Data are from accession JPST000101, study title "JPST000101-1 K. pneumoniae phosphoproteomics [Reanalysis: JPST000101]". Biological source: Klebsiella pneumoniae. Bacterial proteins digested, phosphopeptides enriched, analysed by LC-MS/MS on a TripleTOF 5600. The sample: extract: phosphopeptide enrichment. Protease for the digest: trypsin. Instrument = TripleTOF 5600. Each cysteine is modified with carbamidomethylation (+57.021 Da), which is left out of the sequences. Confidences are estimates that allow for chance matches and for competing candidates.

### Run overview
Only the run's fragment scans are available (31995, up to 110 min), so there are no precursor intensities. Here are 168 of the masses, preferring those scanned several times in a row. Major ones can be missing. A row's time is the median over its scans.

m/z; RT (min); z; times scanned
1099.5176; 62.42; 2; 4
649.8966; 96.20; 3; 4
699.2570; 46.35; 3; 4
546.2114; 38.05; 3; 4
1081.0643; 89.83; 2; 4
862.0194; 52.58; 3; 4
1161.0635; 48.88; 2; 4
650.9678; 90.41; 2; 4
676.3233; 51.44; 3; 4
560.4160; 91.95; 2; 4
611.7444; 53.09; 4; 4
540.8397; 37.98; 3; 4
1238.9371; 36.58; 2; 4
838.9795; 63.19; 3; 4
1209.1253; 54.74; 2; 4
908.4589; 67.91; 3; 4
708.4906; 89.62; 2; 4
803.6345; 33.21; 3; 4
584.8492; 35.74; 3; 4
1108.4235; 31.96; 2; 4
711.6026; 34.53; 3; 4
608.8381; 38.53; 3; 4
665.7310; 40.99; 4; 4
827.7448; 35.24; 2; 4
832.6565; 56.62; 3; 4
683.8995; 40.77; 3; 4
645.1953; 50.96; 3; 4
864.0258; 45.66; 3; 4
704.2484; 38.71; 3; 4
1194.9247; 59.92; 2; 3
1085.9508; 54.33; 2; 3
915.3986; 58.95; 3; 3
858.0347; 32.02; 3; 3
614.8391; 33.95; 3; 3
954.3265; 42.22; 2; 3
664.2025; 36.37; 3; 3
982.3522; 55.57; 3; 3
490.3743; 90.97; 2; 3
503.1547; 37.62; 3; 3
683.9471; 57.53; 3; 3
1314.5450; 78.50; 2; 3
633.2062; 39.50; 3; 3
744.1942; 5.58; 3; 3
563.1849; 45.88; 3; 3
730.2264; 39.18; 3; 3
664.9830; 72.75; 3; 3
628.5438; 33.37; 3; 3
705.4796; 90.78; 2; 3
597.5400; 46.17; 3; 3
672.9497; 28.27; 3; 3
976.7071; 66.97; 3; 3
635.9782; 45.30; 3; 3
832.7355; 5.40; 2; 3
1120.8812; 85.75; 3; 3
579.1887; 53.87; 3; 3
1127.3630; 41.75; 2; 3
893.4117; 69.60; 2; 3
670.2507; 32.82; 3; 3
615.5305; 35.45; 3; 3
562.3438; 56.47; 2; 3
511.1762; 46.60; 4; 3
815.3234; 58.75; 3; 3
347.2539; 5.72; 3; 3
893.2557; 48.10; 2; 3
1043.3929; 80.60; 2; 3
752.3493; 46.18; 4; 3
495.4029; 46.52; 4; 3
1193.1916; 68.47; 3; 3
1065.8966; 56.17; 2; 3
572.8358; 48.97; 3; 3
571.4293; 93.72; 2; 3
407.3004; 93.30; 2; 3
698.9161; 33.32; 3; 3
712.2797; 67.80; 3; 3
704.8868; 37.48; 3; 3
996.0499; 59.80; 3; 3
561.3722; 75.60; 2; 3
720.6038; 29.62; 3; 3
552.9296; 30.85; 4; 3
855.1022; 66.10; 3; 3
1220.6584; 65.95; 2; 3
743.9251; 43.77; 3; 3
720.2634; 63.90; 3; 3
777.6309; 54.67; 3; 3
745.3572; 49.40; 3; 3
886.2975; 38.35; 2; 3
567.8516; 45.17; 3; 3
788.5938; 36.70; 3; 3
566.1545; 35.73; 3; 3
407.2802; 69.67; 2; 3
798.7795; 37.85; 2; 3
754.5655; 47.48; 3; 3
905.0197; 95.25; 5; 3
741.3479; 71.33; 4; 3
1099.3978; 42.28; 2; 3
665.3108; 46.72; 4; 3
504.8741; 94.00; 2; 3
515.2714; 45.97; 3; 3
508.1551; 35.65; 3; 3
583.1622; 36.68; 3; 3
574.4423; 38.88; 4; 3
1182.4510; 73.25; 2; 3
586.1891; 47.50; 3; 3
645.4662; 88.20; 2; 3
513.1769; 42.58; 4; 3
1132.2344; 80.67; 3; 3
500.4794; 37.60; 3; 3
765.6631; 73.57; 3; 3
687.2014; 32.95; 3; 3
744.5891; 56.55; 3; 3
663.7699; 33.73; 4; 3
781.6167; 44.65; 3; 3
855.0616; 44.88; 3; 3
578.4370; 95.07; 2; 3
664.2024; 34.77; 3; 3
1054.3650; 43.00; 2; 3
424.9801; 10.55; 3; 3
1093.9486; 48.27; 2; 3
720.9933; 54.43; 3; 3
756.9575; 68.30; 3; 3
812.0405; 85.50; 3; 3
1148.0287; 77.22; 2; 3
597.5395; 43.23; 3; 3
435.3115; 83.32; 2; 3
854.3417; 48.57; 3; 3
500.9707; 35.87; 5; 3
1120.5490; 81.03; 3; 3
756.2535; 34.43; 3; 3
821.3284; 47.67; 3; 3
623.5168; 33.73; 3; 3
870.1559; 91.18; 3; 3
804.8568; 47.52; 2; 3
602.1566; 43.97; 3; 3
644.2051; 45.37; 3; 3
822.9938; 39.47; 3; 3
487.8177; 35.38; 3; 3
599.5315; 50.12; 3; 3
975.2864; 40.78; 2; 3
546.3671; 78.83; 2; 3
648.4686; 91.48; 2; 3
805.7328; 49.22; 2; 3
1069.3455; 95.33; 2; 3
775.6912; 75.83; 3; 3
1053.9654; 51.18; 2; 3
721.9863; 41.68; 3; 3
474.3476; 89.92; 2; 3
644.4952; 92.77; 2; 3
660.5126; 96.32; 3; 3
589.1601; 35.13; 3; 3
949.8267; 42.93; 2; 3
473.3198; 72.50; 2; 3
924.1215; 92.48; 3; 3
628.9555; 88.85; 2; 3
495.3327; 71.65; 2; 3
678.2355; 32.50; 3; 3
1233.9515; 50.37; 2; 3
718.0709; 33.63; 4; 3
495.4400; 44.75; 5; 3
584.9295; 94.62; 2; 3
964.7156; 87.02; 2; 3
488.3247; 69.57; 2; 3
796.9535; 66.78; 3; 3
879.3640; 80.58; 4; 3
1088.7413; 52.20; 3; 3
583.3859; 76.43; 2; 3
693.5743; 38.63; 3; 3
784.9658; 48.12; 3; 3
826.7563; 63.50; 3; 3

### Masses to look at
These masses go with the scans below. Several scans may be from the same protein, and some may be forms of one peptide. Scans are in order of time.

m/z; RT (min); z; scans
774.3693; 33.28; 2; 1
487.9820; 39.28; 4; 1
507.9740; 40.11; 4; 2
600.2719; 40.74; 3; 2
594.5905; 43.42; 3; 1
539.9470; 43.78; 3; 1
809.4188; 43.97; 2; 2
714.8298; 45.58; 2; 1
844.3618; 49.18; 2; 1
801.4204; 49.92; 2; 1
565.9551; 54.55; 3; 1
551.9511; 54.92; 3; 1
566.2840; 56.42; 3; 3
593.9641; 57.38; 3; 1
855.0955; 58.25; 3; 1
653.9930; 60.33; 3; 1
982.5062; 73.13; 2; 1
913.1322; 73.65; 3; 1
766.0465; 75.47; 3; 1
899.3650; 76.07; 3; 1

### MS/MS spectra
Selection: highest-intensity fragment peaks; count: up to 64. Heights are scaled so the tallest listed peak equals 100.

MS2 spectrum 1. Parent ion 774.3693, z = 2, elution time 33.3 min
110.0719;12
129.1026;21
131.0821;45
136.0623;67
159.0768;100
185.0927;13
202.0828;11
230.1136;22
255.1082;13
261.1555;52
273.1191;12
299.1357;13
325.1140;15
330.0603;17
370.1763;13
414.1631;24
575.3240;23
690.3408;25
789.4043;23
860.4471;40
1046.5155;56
Peptide call: SAASNAGEAVDNSINK 0.99
Protein: Osmotically-inducible protein Y (osmY, A0A485VQK3)
Ion assignments: 129.1026 is y1-H2O, 131.0821 is a2, 159.0768 is b2, 202.0828 is SN internal, 230.1136 is b3, 255.1082 is ASN-H2O internal, 261.1555 is y2, 273.1191 is ASN internal, 299.1357 is b4-H2O, 414.1631 is b5-NH3, 690.3408 is y6, 789.4043 is y7, 860.4471 is y8, 1046.5155 is y10

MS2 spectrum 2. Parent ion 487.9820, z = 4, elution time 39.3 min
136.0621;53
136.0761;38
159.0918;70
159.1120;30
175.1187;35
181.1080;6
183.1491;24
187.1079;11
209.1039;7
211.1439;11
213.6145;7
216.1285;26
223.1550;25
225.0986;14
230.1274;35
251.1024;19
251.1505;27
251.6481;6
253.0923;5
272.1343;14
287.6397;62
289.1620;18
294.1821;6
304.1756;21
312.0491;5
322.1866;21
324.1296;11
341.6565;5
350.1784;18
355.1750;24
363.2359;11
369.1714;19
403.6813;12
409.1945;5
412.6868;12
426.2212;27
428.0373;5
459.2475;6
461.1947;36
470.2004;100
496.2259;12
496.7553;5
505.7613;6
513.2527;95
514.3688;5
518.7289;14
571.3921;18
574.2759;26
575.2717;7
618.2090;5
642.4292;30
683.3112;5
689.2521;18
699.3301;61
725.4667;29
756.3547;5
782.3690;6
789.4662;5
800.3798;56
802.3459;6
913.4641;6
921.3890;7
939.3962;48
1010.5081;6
Peptide call: HIAHDYSDPLTWSHNR 0.99
Protein: Chaperone protein HtpG (htpG, A6T5N6)
Ion assignments: 136.0761 is Imm-Y, 159.0918 is Imm-W, 175.1187 is y1, 181.1080 is AH-CO internal, 183.1491 is PL-CO internal, 209.1039 is AH internal, 211.1439 is PL internal, 213.6145 is y3²⁺, 223.1550 is a2, 225.0986 is SH internal, 230.1274 is b4²⁺, 251.1024 is YS internal, 251.1505 is b2, 253.0923 is HD internal, 272.1343 is y2-NH3, 287.6397 is b5²⁺, 289.1620 is y2, 304.1756 is b3-H2O, 322.1866 is b3, 324.1296 is AHD internal, 341.6565 is y5-NH3²⁺, 369.1714 is b6²⁺, 403.6813 is b7-H2O²⁺, 409.1945 is y3-NH3, 412.6868 is b7²⁺, 426.2212 is y3, 459.2475 is b4, 461.1947 is b8-H2O²⁺, 470.2004 is b8²⁺, 496.2259 is y4-NH3, 496.7553 is y8-H2O²⁺, 505.7613 is y8²⁺, 513.2527 is y4, 518.7289 is b9²⁺, 574.2759 is b5, 575.2717 is b10²⁺, 699.3301 is y5, 782.3690 is y6-H2O, 800.3798 is y6, 913.4641 is y7, 921.3890 is b8-H2O, 939.3962 is b8, 1010.5081 is y8

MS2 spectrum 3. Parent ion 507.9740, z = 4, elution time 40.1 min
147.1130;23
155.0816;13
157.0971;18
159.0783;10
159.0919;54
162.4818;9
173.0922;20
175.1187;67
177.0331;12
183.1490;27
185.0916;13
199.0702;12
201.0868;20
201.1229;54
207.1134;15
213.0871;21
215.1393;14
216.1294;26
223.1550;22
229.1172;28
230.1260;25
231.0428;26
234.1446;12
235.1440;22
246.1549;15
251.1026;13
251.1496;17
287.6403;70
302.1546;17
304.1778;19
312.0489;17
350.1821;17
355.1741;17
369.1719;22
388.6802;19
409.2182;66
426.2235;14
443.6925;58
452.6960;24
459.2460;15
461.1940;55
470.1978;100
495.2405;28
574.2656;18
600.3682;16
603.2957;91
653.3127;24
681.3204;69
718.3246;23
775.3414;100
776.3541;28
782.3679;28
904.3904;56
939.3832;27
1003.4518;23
Compared with scan 2, the neutral mass is about 79.97 Da heavier. Recurring here: scan 2's b4²⁺, b5, b5²⁺, b6²⁺, b8, b8²⁺, y1 and y3.
Peptide call: HIAHDYSDPLTWS[Phospho]HNR 0.98
Protein: Chaperone protein HtpG (htpG, A6T5N6)
Ion assignments: 159.0919 is Imm-W, 175.1187 is y1, 223.1550 is a2, 230.1260 is b4²⁺, 251.1496 is b2, 287.6403 is b5²⁺, 304.1778 is b3-H2O, 369.1719 is b6²⁺, 426.2235 is y3, 459.2460 is b4, 461.1940 is b8-H2O²⁺, 470.1978 is b8²⁺, 495.2405 is y4-H3PO4, 574.2656 is b5, 681.3204 is y5-H3PO4, 782.3679 is y6-H3PO4, 939.3832 is b8

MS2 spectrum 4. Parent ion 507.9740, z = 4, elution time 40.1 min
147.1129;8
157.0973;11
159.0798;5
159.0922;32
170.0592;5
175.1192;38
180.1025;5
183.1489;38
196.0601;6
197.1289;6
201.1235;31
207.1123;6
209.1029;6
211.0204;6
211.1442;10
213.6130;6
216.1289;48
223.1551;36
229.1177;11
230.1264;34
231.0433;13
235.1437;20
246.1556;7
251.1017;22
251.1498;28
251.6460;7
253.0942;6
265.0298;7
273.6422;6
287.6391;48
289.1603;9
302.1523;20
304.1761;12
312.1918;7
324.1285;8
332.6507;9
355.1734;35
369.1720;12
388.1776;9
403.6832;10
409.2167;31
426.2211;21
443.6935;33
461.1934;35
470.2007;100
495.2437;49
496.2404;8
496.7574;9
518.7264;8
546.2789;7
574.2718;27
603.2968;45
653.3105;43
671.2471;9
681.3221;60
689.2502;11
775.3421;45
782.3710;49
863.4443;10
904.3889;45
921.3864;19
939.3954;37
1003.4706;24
The same precursor as scan 3 and at about the same time. Recurring here: scan 3's b4²⁺, b5, b5²⁺, b6²⁺, b8, b8²⁺, y1 and y3.
Peptide call: HIAHDYSDPLTWS[Phospho]HNR 0.99
Protein: Chaperone protein HtpG (htpG, A6T5N6)
Ion assignments: 159.0922 is Imm-W, 175.1192 is y1, 183.1489 is PL-CO internal, 209.1029 is AH internal, 211.1442 is PL internal, 213.6130 is y3²⁺, 223.1551 is a2, 230.1264 is b4²⁺, 251.1017 is YS internal, 251.1498 is b2, 253.0942 is HD internal, 287.6391 is b5²⁺, 289.1603 is y2, 304.1761 is b3-H2O, 312.1918 is PLT internal, 324.1285 is AHD internal, 369.1720 is b6²⁺, 403.6832 is b7-H2O²⁺, 426.2211 is y3, 461.1934 is b8-H2O²⁺, 470.2007 is b8²⁺, 495.2437 is y4-H3PO4, 496.7574 is y8-H3PO4²⁺, 518.7264 is b9²⁺, 546.2789 is a5, 574.2718 is b5, 681.3221 is y5-H3PO4, 782.3710 is y6-H3PO4, 921.3864 is b8-H2O, 939.3954 is b8

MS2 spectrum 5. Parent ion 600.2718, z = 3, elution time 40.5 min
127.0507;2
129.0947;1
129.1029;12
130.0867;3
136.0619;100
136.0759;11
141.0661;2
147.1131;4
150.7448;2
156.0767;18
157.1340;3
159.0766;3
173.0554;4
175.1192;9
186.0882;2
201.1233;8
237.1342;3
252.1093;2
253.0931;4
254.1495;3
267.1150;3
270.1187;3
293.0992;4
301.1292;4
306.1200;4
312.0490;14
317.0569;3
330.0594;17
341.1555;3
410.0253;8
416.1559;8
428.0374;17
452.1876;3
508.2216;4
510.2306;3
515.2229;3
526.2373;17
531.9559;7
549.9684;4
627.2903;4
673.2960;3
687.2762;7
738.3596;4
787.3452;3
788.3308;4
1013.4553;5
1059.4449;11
Peptide call: DGVDYHVSADLTGQANH 0.99
Protein: Fructose-bisphosphate aldolase class 1 (fbaB, A6TBJ6)
Ion assignments: 127.0507 is y2-NH3²⁺, 136.0759 is Imm-Y, 156.0767 is y1, 173.0554 is b2, 252.1093 is y2-H2O, 253.0931 is y2-NH3, 270.1187 is y2, 341.1555 is y3, 416.1559 is DYH internal, 452.1876 is y4-NH3, 515.2229 is VDYH internal, 526.2373 is y5, 627.2903 is y6, 687.2762 is b6, 1013.4553 is y10, 1059.4449 is b10

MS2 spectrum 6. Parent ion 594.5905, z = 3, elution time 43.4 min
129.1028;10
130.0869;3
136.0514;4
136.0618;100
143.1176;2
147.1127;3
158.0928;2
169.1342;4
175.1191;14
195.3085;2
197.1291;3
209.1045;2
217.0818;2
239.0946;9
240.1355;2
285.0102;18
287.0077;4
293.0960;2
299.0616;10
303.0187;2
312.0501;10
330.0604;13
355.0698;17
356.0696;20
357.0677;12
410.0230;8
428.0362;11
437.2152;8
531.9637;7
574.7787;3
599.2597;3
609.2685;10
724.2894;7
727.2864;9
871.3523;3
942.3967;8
Peptide call: AHQADM[Oxidation]GIAFDGDFDR 0.99
Protein: mannose-1-phosphate guanylyltransferase (manB_1, A0A2X3FCP0)
Ion assignments: 158.0928 is y1-NH3, 175.1191 is y1, 209.1045 is b2, 437.2152 is y3, 609.2685 is y5, 724.2894 is y6, 727.2864 is b7, 871.3523 is y7, 942.3967 is y8

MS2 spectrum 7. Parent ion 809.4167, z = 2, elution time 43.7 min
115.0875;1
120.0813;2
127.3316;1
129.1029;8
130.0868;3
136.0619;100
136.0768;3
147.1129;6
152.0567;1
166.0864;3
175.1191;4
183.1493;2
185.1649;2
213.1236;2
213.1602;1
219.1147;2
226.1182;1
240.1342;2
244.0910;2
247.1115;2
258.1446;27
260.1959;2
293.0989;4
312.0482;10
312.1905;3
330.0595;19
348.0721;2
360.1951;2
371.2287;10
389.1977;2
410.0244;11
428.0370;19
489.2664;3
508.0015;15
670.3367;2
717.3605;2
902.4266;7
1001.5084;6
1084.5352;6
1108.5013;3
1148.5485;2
Peptide call: SGLLVM[Oxidation]VNANNNDIK 0.99
Protein: Glutamine ABC transporter substrate-binding protein GlnH (DM078_24250, A0AB73VWS4)
Ion assignments: 129.1029 is y1-H2O, 130.0868 is y1-NH3, 147.1129 is y1, 240.1342 is b3-H2O, 258.1446 is b3, 260.1959 is y2, 360.1951 is LVM[Oxidation] internal, 371.2287 is b4, 489.2664 is y4, 717.3605 is y6, 902.4266 is y8, 1001.5084 is y9, 1084.5352 is y10-CH4SO, 1148.5485 is y10

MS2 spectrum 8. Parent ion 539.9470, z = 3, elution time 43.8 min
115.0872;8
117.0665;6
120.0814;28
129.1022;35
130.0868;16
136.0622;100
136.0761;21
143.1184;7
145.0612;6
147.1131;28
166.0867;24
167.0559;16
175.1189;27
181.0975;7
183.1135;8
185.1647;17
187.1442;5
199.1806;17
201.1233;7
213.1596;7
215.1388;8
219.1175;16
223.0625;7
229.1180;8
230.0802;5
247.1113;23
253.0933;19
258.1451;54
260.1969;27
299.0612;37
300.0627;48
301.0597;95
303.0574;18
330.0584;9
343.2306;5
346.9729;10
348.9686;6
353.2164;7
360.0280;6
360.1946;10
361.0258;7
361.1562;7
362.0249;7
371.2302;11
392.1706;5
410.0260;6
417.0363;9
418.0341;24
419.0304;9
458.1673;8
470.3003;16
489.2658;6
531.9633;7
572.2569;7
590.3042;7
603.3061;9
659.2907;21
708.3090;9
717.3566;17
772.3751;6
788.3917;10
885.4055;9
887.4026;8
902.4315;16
Same neutral mass as scan 7, at another charge and at about the same time. The peaks in common include scan 7's b3, b4, y1, y2, y4, y6 and y8.
Peptide call: SGLLVM[Oxidation]VNANNNDIK 0.99
Protein: Glutamine ABC transporter substrate-binding protein GlnH (DM078_24250, A0AB73VWS4)
Ion assignments: 117.0665 is a2, 129.1022 is y1-H2O, 130.0868 is y1-NH3, 145.0612 is b2, 147.1131 is y1, 258.1451 is b3, 260.1969 is y2, 353.2164 is b4-H2O, 360.1946 is LVM[Oxidation] internal, 361.1562 is M[Oxidation]VN internal, 371.2302 is b4, 458.1673 is NNND internal, 470.3003 is b5, 489.2658 is y4, 603.3061 is y5, 717.3566 is y6, 788.3917 is y7, 885.4055 is y8-NH3, 902.4315 is y8

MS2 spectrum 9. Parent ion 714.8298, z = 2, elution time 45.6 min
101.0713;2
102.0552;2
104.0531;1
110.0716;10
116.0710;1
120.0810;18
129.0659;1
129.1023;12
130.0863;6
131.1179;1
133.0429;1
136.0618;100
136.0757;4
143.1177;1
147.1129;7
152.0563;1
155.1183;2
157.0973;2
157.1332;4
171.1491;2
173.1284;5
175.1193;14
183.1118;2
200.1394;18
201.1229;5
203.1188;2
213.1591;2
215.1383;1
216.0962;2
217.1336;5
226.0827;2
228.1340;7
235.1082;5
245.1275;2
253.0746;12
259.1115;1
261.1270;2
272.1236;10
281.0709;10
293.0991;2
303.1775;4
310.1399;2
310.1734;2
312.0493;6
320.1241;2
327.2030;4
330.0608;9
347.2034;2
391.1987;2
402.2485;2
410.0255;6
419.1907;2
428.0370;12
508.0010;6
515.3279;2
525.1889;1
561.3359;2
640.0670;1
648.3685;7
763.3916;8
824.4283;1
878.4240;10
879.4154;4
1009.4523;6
Peptide call: VGDFMDDSTITAR as its M+1 isotope 0.99
Protein: Osmotically-inducible protein Y (osmY, A0A485VQK3)
Ion assignments: 104.0531 is Imm-M, 120.0810 is Imm-F, 129.1023 is a2, 157.0973 is b2, 175.1193 is y1, 272.1236 is b3, 320.1241 is GDF internal, 347.2034 is y3, 391.1987 is a4, 419.1907 is b4, 561.3359 is y5, 648.3685 is y6, 763.3916 is y7, 878.4240 is y8, 1009.4523 is y9

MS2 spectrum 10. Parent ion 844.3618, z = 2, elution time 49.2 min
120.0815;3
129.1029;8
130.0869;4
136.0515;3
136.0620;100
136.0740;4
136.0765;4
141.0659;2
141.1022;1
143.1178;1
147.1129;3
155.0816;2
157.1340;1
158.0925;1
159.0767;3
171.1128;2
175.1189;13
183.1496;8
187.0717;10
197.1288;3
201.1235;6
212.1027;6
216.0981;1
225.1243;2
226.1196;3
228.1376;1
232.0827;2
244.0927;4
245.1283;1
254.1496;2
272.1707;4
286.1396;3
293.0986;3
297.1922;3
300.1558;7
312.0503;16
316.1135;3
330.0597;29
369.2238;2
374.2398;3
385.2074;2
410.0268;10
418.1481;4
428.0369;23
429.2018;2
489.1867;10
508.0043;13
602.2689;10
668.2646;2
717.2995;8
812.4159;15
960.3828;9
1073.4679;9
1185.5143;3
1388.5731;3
Peptide call: GELGEELNEDIAY[Phospho]R 0.99
Protein: mannose-1-phosphate guanylyltransferase (manB_1, A0A2X3FCP0)
Ion assignments: 136.0765 is Imm-Y, 158.0925 is y1-NH3, 159.0767 is a2, 175.1189 is y1, 187.0717 is b2, 300.1558 is b3, 316.1135 is GEE internal, 418.1481 is y2, 429.2018 is ELGE internal, 489.1867 is y3, 602.2689 is y4, 717.2995 is y5, 960.3828 is y7, 1073.4679 is y8, 1388.5731 is y11

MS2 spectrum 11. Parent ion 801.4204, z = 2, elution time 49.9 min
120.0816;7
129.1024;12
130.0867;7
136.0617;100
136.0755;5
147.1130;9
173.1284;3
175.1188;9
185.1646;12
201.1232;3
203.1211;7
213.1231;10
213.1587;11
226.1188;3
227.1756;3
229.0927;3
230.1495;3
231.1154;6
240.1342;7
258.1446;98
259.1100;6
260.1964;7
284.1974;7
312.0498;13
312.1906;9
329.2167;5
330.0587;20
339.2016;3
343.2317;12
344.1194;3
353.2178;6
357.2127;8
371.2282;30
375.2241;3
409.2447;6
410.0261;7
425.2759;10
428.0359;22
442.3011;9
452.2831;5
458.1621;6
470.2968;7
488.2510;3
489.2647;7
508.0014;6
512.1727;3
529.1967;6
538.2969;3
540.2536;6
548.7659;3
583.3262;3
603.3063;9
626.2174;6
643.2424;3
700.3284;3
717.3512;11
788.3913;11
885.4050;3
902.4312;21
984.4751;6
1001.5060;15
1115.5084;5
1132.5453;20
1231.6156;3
Against scan 7, the neutral mass is about 15.99 Da lighter. The peaks in common include scan 7's b3, b4, y1, y2, y4, y6, y8 and y9. Moved by the same mass: scan 7's y10 to 1132.5453.
Peptide call: SGLLVMVNANNNDIK 0.99
Protein: Glutamine ABC transporter substrate-binding protein GlnH (DM078_24250, A0AB73VWS4)
Ion assignments: 129.1024 is y1-H2O, 130.0867 is y1-NH3, 147.1130 is y1, 185.1646 is LV-CO internal, 203.1211 is VM-CO internal, 213.1587 is LV internal, 227.1756 is LL internal, 229.0927 is NN internal, 230.1495 is a3, 231.1154 is VM internal, 240.1342 is b3-H2O, 258.1446 is b3, 260.1964 is y2, 284.1974 is GLL internal, 343.2317 is a4, 344.1194 is NND internal, 353.2178 is b4-H2O, 357.2127 is y3-H2O, 371.2282 is b4, 375.2241 is y3, 442.3011 is a5, 452.2831 is b5-H2O, 458.1621 is NNND internal, 470.2968 is b5, 489.2647 is y4, 583.3262 is b6-H2O, 603.3063 is y5, 700.3284 is y6-NH3, 717.3512 is y6, 788.3913 is y7, 885.4050 is y8-NH3, 902.4312 is y8, 984.4751 is y9-NH3, 1001.5060 is y9, 1115.5084 is y10-NH3, 1132.5453 is y10, 1231.6156 is y11

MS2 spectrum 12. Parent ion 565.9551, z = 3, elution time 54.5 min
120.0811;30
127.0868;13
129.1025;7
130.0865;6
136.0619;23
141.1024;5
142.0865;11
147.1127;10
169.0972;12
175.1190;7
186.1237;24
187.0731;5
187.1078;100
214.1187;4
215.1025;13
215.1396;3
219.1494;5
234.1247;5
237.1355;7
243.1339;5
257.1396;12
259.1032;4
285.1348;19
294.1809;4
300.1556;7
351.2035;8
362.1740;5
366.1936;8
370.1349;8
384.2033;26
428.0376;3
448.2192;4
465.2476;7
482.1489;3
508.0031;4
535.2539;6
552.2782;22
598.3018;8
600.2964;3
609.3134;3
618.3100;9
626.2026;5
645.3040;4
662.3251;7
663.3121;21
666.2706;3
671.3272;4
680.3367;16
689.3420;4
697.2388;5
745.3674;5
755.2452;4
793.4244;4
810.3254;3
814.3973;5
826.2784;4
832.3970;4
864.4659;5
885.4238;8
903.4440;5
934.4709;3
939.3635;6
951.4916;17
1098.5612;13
Peptide call: DVFVHFSAIQSNGFK 0.99
Protein: Cold shock-like protein CspE (cspE, A0A1V7DE82)
Ion assignments: 120.0811 is Imm-F, 129.1025 is y1-H2O, 130.0865 is y1-NH3, 147.1127 is y1, 187.1078 is a2, 215.1025 is b2, 237.1355 is VH internal, 257.1396 is HF-CO internal, 259.1032 is SNG internal, 285.1348 is HF internal, 294.1809 is y2, 351.2035 is y3, 362.1740 is b3, 384.2033 is FVH internal, 448.2192 is y4-NH3, 465.2476 is y4, 535.2539 is y5-NH3, 552.2782 is y5, 598.3018 is b5, 609.3134 is y11-H2O²⁺, 618.3100 is y11²⁺, 662.3251 is y6-H2O, 663.3121 is y6-NH3, 680.3367 is y6, 745.3674 is b6, 793.4244 is y7, 814.3973 is b7-H2O, 832.3970 is b7, 864.4659 is y8, 885.4238 is b8-H2O, 903.4440 is b8, 934.4709 is y9-NH3, 951.4916 is y9, 1098.5612 is y10

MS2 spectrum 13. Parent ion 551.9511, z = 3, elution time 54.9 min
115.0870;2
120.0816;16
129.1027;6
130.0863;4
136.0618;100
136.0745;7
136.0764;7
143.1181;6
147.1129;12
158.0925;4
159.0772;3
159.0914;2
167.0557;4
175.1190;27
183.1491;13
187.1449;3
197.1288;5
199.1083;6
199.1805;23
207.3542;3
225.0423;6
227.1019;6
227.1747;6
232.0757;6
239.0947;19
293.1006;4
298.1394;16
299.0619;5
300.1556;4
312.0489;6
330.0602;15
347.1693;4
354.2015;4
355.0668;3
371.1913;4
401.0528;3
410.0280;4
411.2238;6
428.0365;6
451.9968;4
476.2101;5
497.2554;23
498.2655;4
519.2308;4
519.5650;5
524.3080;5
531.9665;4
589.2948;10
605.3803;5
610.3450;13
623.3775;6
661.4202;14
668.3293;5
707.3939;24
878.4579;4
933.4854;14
Peptide call: LIDS[Phospho]IVPEPLGGAHR 0.99
Protein: Acetyl-coenzyme A carboxylase carboxyl transferase subunit alpha (accA, A6T4Y7)
Ion assignments: 158.0925 is y1-NH3, 175.1190 is y1, 199.1805 is a2, 227.1747 is b2, 354.2015 is y7²⁺, 411.2238 is b4-H3PO4, 497.2554 is y5, 524.3080 is b5-H3PO4, 610.3450 is y6, 623.3775 is b6-H3PO4, 707.3939 is y7, 933.4854 is y9

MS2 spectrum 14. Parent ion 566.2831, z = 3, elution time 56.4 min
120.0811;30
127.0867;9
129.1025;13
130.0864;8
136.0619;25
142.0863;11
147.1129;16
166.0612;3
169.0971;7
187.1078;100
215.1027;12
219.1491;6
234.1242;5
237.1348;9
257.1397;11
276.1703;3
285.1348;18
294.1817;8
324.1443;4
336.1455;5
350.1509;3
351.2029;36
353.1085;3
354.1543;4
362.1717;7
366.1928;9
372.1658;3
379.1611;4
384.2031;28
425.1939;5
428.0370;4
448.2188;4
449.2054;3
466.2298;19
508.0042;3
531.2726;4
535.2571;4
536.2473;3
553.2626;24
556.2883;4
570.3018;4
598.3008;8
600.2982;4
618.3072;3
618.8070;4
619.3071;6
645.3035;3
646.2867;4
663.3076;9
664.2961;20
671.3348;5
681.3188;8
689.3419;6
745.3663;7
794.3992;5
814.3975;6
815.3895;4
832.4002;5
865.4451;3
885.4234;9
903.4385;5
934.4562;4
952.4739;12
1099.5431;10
Relative to scan 12, this peptide measures about 0.98 Da heavier. Recurring here: that scan's b3, b5, b6, b7, b8, y1, y2 and y3. Moved by the same mass: that scan's y4 to 466.2298, y5 to 553.2626, y6 to 681.3188, y7 to 794.3992, y8 to 865.4451.
Peptide call: DVFVHFSAIQSN[Deamidated]GFK 0.99
Protein: Cold shock-like protein CspE (cspE, A0A1V7DE82)
Ion assignments: 120.0811 is Imm-F, 129.1025 is y1-H2O, 130.0864 is y1-NH3, 147.1129 is y1, 187.1078 is a2, 215.1027 is b2, 237.1348 is VH internal, 257.1397 is HF-CO internal, 276.1703 is y2-H2O, 285.1348 is HF internal, 294.1817 is y2, 351.2029 is y3, 354.1543 is HFS-H2O internal, 362.1717 is b3, 372.1658 is HFS internal, 384.2031 is FVH internal, 448.2188 is y4-H2O, 449.2054 is y4-NH3, 466.2298 is y4, 531.2726 is FVHF internal, 535.2571 is y5-H2O, 553.2626 is y5, 570.3018 is a5, 598.3008 is b5, 618.8070 is y11²⁺, 619.3071 is y11²⁺+i, 663.3076 is y6-H2O, 664.2961 is y6-NH3, 681.3188 is y6, 745.3663 is b6, 794.3992 is y7, 832.4002 is b7, 865.4451 is y8, 885.4234 is b8-H2O, 903.4385 is b8, 934.4562 is y9-H2O, 952.4739 is y9, 1099.5431 is y10

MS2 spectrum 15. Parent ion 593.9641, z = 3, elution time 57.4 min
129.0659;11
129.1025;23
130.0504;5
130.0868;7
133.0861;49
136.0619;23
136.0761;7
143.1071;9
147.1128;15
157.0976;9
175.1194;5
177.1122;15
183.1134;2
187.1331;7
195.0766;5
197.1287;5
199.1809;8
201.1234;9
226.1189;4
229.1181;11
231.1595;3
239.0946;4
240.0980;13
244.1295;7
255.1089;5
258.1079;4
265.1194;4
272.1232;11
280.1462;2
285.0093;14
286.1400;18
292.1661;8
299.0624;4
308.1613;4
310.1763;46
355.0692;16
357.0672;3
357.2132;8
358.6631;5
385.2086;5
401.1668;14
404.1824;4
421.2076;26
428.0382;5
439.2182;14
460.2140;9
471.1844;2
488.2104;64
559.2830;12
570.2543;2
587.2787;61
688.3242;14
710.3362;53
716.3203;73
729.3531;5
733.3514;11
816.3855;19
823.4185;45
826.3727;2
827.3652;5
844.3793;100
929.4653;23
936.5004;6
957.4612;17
Peptide call: DRSEVEQILDGVEYK 0.99
Protein: HTH-type transcriptional regulator KdgR (kdgR, A0AAW8AFP9)
Ion assignments: 129.1025 is y1-H2O, 130.0868 is y1-NH3, 136.0761 is Imm-Y, 147.1128 is y1, 157.0976 is GV internal, 201.1234 is EV-CO internal, 229.1181 is EV internal, 240.0980 is EQ-H2O internal, 255.1089 is b2-NH3, 258.1079 is EQ internal, 272.1232 is DGV internal, 286.1400 is LDG internal, 292.1661 is y2-H2O, 310.1763 is y2, 358.6631 is b6²⁺, 385.2086 is LDGV internal, 401.1668 is DGVE internal, 421.2076 is y3-H2O, 439.2182 is y3, 460.2140 is a4, 471.1844 is b4-NH3, 488.2104 is b4, 559.2830 is a5, 570.2543 is b5-NH3, 587.2787 is b5, 688.3242 is a6, 710.3362 is y6, 716.3203 is b6, 816.3855 is a7, 823.4185 is y7, 826.3727 is b7-H2O, 844.3793 is b7, 929.4653 is a8, 936.5004 is y8, 957.4612 is b8

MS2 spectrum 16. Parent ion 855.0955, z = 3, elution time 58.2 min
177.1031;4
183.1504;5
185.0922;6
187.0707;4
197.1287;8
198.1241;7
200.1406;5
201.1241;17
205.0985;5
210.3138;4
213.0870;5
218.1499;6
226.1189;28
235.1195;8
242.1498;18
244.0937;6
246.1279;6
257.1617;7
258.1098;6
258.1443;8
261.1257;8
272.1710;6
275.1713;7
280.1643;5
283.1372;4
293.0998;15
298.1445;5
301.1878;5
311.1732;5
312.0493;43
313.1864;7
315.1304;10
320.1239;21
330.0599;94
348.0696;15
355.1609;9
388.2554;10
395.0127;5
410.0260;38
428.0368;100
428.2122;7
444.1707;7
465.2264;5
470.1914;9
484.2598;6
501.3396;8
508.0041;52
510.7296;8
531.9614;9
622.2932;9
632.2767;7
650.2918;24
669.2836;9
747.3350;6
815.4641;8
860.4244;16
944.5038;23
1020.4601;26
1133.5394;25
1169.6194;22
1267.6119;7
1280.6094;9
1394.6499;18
Peptide call: SPVNDHPLCLFNPQEDAQILQK 0.99
Protein: Serine/threonine kinase YeaG (yeaG, W9BP09)
Ion assignments: 185.0922 is b2, 257.1617 is y2-H2O, 258.1443 is y2-NH3, 275.1713 is y2, 311.1732 is PVN internal, 313.1864 is AQI internal, 315.1304 is DAQ internal, 355.1609 is PQE internal, 388.2554 is y3, 428.2122 is DAQI internal, 444.1707 is QEDA internal, 470.1914 is PQED internal, 484.2598 is PLCL internal, 501.3396 is y4, 510.7296 is b9²⁺, 622.2932 is a6, 632.2767 is b6-H2O, 650.2918 is b6, 669.2836 is PQEDAQ internal, 747.3350 is b7, 815.4641 is y7, 860.4244 is b8, 944.5038 is y8, 1020.4601 is b9, 1133.5394 is b10, 1169.6194 is y10, 1280.6094 is b11, 1394.6499 is b12

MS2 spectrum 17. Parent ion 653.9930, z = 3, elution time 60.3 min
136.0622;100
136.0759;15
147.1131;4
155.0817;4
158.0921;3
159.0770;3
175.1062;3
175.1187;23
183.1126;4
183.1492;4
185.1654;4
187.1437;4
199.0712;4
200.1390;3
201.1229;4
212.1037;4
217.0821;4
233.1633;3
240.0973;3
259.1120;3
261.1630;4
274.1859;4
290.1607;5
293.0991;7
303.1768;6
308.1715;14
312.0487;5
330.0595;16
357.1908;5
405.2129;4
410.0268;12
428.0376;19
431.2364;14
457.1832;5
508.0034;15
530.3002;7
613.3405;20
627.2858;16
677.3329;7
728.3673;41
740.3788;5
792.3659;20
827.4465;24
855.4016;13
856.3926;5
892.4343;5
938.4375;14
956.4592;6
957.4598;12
Peptide call: GLHFGDIDTLVDM[Oxidation]VQQR 0.99
Protein: Protein kinase-like protein (yniA, A0A377X9Y5)
Ion assignments: 158.0921 is y1-NH3, 175.1187 is y1, 290.1607 is b3-H2O, 303.1768 is y2, 308.1715 is b3, 431.2364 is y3, 457.1832 is HFGD internal, 530.3002 is y4, 613.3405 is y5-CH4SO, 627.2858 is b6, 677.3329 is y5, 728.3673 is y6-CH4SO, 740.3788 is b7, 792.3659 is y6, 855.4016 is b8, 938.4375 is b9-H2O, 956.4592 is b9

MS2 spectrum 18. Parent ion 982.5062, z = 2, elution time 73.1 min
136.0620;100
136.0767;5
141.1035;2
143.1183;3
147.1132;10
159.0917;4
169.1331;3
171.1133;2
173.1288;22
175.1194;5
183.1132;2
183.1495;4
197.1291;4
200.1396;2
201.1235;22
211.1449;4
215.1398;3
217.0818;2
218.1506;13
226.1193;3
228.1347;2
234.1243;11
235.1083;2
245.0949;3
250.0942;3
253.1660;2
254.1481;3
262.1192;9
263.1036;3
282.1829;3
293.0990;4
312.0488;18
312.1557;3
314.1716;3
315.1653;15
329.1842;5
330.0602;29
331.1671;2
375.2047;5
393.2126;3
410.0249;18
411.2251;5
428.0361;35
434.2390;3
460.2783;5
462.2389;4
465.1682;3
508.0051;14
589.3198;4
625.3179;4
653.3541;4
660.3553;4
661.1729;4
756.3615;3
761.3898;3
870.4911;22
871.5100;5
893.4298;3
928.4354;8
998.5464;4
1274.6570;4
Peptide call: SLNFLDFEQPIAELEAK 0.99
Protein: Acetyl-coenzyme A carboxylase carboxyl transferase subunit alpha (accA, A6T4Y7)
Ion assignments: 147.1132 is y1, 173.1288 is a2, 183.1132 is b2-H2O, 200.1396 is y2-H2O, 201.1235 is b2, 218.1506 is y2, 282.1829 is PIA internal, 314.1716 is IAE internal, 315.1653 is b3, 329.1842 is y3-H2O, 375.2047 is LNF internal, 411.2251 is PIAE internal, 434.2390 is a4, 460.2783 is y4, 462.2389 is b4, 589.3198 is y5, 653.3541 is PIAELE internal, 660.3553 is y6, 870.4911 is y8, 998.5464 is y9, 1274.6570 is y11

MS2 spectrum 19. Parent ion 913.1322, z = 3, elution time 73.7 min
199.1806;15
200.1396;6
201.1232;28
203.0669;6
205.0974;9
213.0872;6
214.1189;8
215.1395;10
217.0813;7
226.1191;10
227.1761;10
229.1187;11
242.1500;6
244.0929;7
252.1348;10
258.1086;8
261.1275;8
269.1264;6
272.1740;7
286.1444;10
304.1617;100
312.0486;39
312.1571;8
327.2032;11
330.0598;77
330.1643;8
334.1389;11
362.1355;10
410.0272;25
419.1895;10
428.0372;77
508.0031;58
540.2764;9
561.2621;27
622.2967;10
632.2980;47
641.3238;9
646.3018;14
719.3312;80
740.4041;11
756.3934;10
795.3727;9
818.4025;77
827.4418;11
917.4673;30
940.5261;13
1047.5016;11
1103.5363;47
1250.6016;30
Peptide call: LLPATAAQTQYDTLFGEVVSAAADER 0.90
Protein: Flavin reductase like domain-containing protein (FZ928_07495, A0A5C2LK49)
Ion assignments: 199.1806 is a2, 201.1232 is EV-CO internal, 205.0974 is FG internal, 214.1189 is AAA internal, 215.1395 is TL internal, 217.0813 is DT internal, 227.1761 is b2, 229.1187 is EV internal, 258.1086 is AAD internal, 304.1617 is y2, 312.1571 is DTL-H2O internal, 330.1643 is DTL internal, 334.1389 is FGE internal, 419.1895 is y3, 540.2764 is PATAAQ internal, 561.2621 is y5, 632.2980 is y6, 719.3312 is y7, 818.4025 is y8, 917.4673 is y9, 1103.5363 is y11, 1250.6016 is y12

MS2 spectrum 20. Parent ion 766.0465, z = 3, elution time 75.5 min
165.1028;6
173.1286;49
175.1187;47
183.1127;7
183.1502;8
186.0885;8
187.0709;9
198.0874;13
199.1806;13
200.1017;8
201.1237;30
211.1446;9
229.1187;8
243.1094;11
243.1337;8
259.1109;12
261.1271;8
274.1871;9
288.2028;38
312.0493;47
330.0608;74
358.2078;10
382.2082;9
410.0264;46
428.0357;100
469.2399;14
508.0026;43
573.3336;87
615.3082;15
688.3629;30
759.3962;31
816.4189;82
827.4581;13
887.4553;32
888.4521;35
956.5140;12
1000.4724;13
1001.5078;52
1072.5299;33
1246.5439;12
Peptide call: SLGGQAAVLS[Phospho]FIANAGADGVEIR 0.80; S[Phospho]LGGQAAVLSFIANAGADGVEIR 0.10
The site of the modification is ambiguous.
Protein: Epimerase KguE (FME62_17100, A0A330X1B2)
Ion assignments (top candidate): 173.1286 is a2, 175.1187 is y1, 183.1127 is b2-H2O, 186.0885 is GQ internal, 187.0709 is AD internal, 200.1017 is QA internal, 201.1237 is b2, 229.1187 is VE internal, 243.1094 is GGQ internal, 243.1337 is EI internal, 288.2028 is y2, 573.3336 is y5, 688.3629 is y6, 759.3962 is y7, 816.4189 is y8, 887.4553 is y9, 888.4521 is y9+i, 1001.5078 is y10, 1072.5299 is y11

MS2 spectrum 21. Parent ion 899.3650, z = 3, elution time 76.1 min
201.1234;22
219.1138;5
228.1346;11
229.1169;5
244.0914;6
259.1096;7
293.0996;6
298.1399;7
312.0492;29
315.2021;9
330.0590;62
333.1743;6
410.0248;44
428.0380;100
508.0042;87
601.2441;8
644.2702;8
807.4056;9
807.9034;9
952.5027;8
Peptide call: no peptide assigned

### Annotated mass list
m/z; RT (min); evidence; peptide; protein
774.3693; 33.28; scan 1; SAASNAGEAVDNSINK; osmY
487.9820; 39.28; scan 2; HIAHDYSDPLTWSHNR; htpG
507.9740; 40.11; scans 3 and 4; HIAHDYSDPLTWS[Phospho]HNR; htpG
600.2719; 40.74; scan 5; DGVDYHVSADLTGQANH; fbaB
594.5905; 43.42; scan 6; AHQADM[Oxidation]GIAFDGDFDR; mannose-1-phosphate guanylyltransferase (A0A2X3FCP0)
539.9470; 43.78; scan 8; SGLLVM[Oxidation]VNANNNDIK; Glutamine ABC transporter substrate-binding protein GlnH (A0AB73VWS4)
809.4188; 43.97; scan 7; SGLLVM[Oxidation]VNANNNDIK; Glutamine ABC transporter substrate-binding protein GlnH (A0AB73VWS4)
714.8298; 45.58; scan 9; VGDFMDDSTITAR as its M+1 isotope; osmY
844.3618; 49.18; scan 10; GELGEELNEDIAY[Phospho]R; mannose-1-phosphate guanylyltransferase (A0A2X3FCP0)
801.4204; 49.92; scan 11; SGLLVMVNANNNDIK; Glutamine ABC transporter substrate-binding protein GlnH (A0AB73VWS4)
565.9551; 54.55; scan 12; DVFVHFSAIQSNGFK; cspE
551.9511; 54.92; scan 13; LIDS[Phospho]IVPEPLGGAHR; accA
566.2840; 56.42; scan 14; DVFVHFSAIQSN[Deamidated]GFK; cspE
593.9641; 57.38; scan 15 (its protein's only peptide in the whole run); DRSEVEQILDGVEYK; kdgR (rests on one peptide)
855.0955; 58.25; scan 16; SPVNDHPLCLFNPQEDAQILQK; yeaG
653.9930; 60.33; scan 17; GLHFGDIDTLVDM[Oxidation]VQQR; yniA
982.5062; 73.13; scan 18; SLNFLDFEQPIAELEAK; accA
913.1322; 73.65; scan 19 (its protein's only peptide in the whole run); LLPATAAQTQYDTLFGEVVSAAADER; Flavin reductase like domain-containing protein (A0A5C2LK49) (rests on one peptide)
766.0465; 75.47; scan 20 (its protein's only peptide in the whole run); SLGGQAAVLS[Phospho]FIANAGADGVEIR (site uncertain); Epimerase KguE (A0A330X1B2) (rests on one peptide)
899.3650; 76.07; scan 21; unknown; -

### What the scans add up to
- Scans 1 and 9: 2 peptides of Osmotically-inducible protein Y (osmY, A0A485VQK3). These scans cover residues 36-64 of its 206 residues.
- Scans 6 and 10: 2 peptides of mannose-1-phosphate guanylyltransferase (manB_1, A0A2X3FCP0). These scans cover residues 493-506 and 715-730 of its 939 residues.
- Scans 13 and 18: 2 peptides of Acetyl-coenzyme A carboxylase carboxyl transferase subunit alpha (accA, A6T4Y7). These scans cover residues 2-18 and 263-277 of its 319 residues.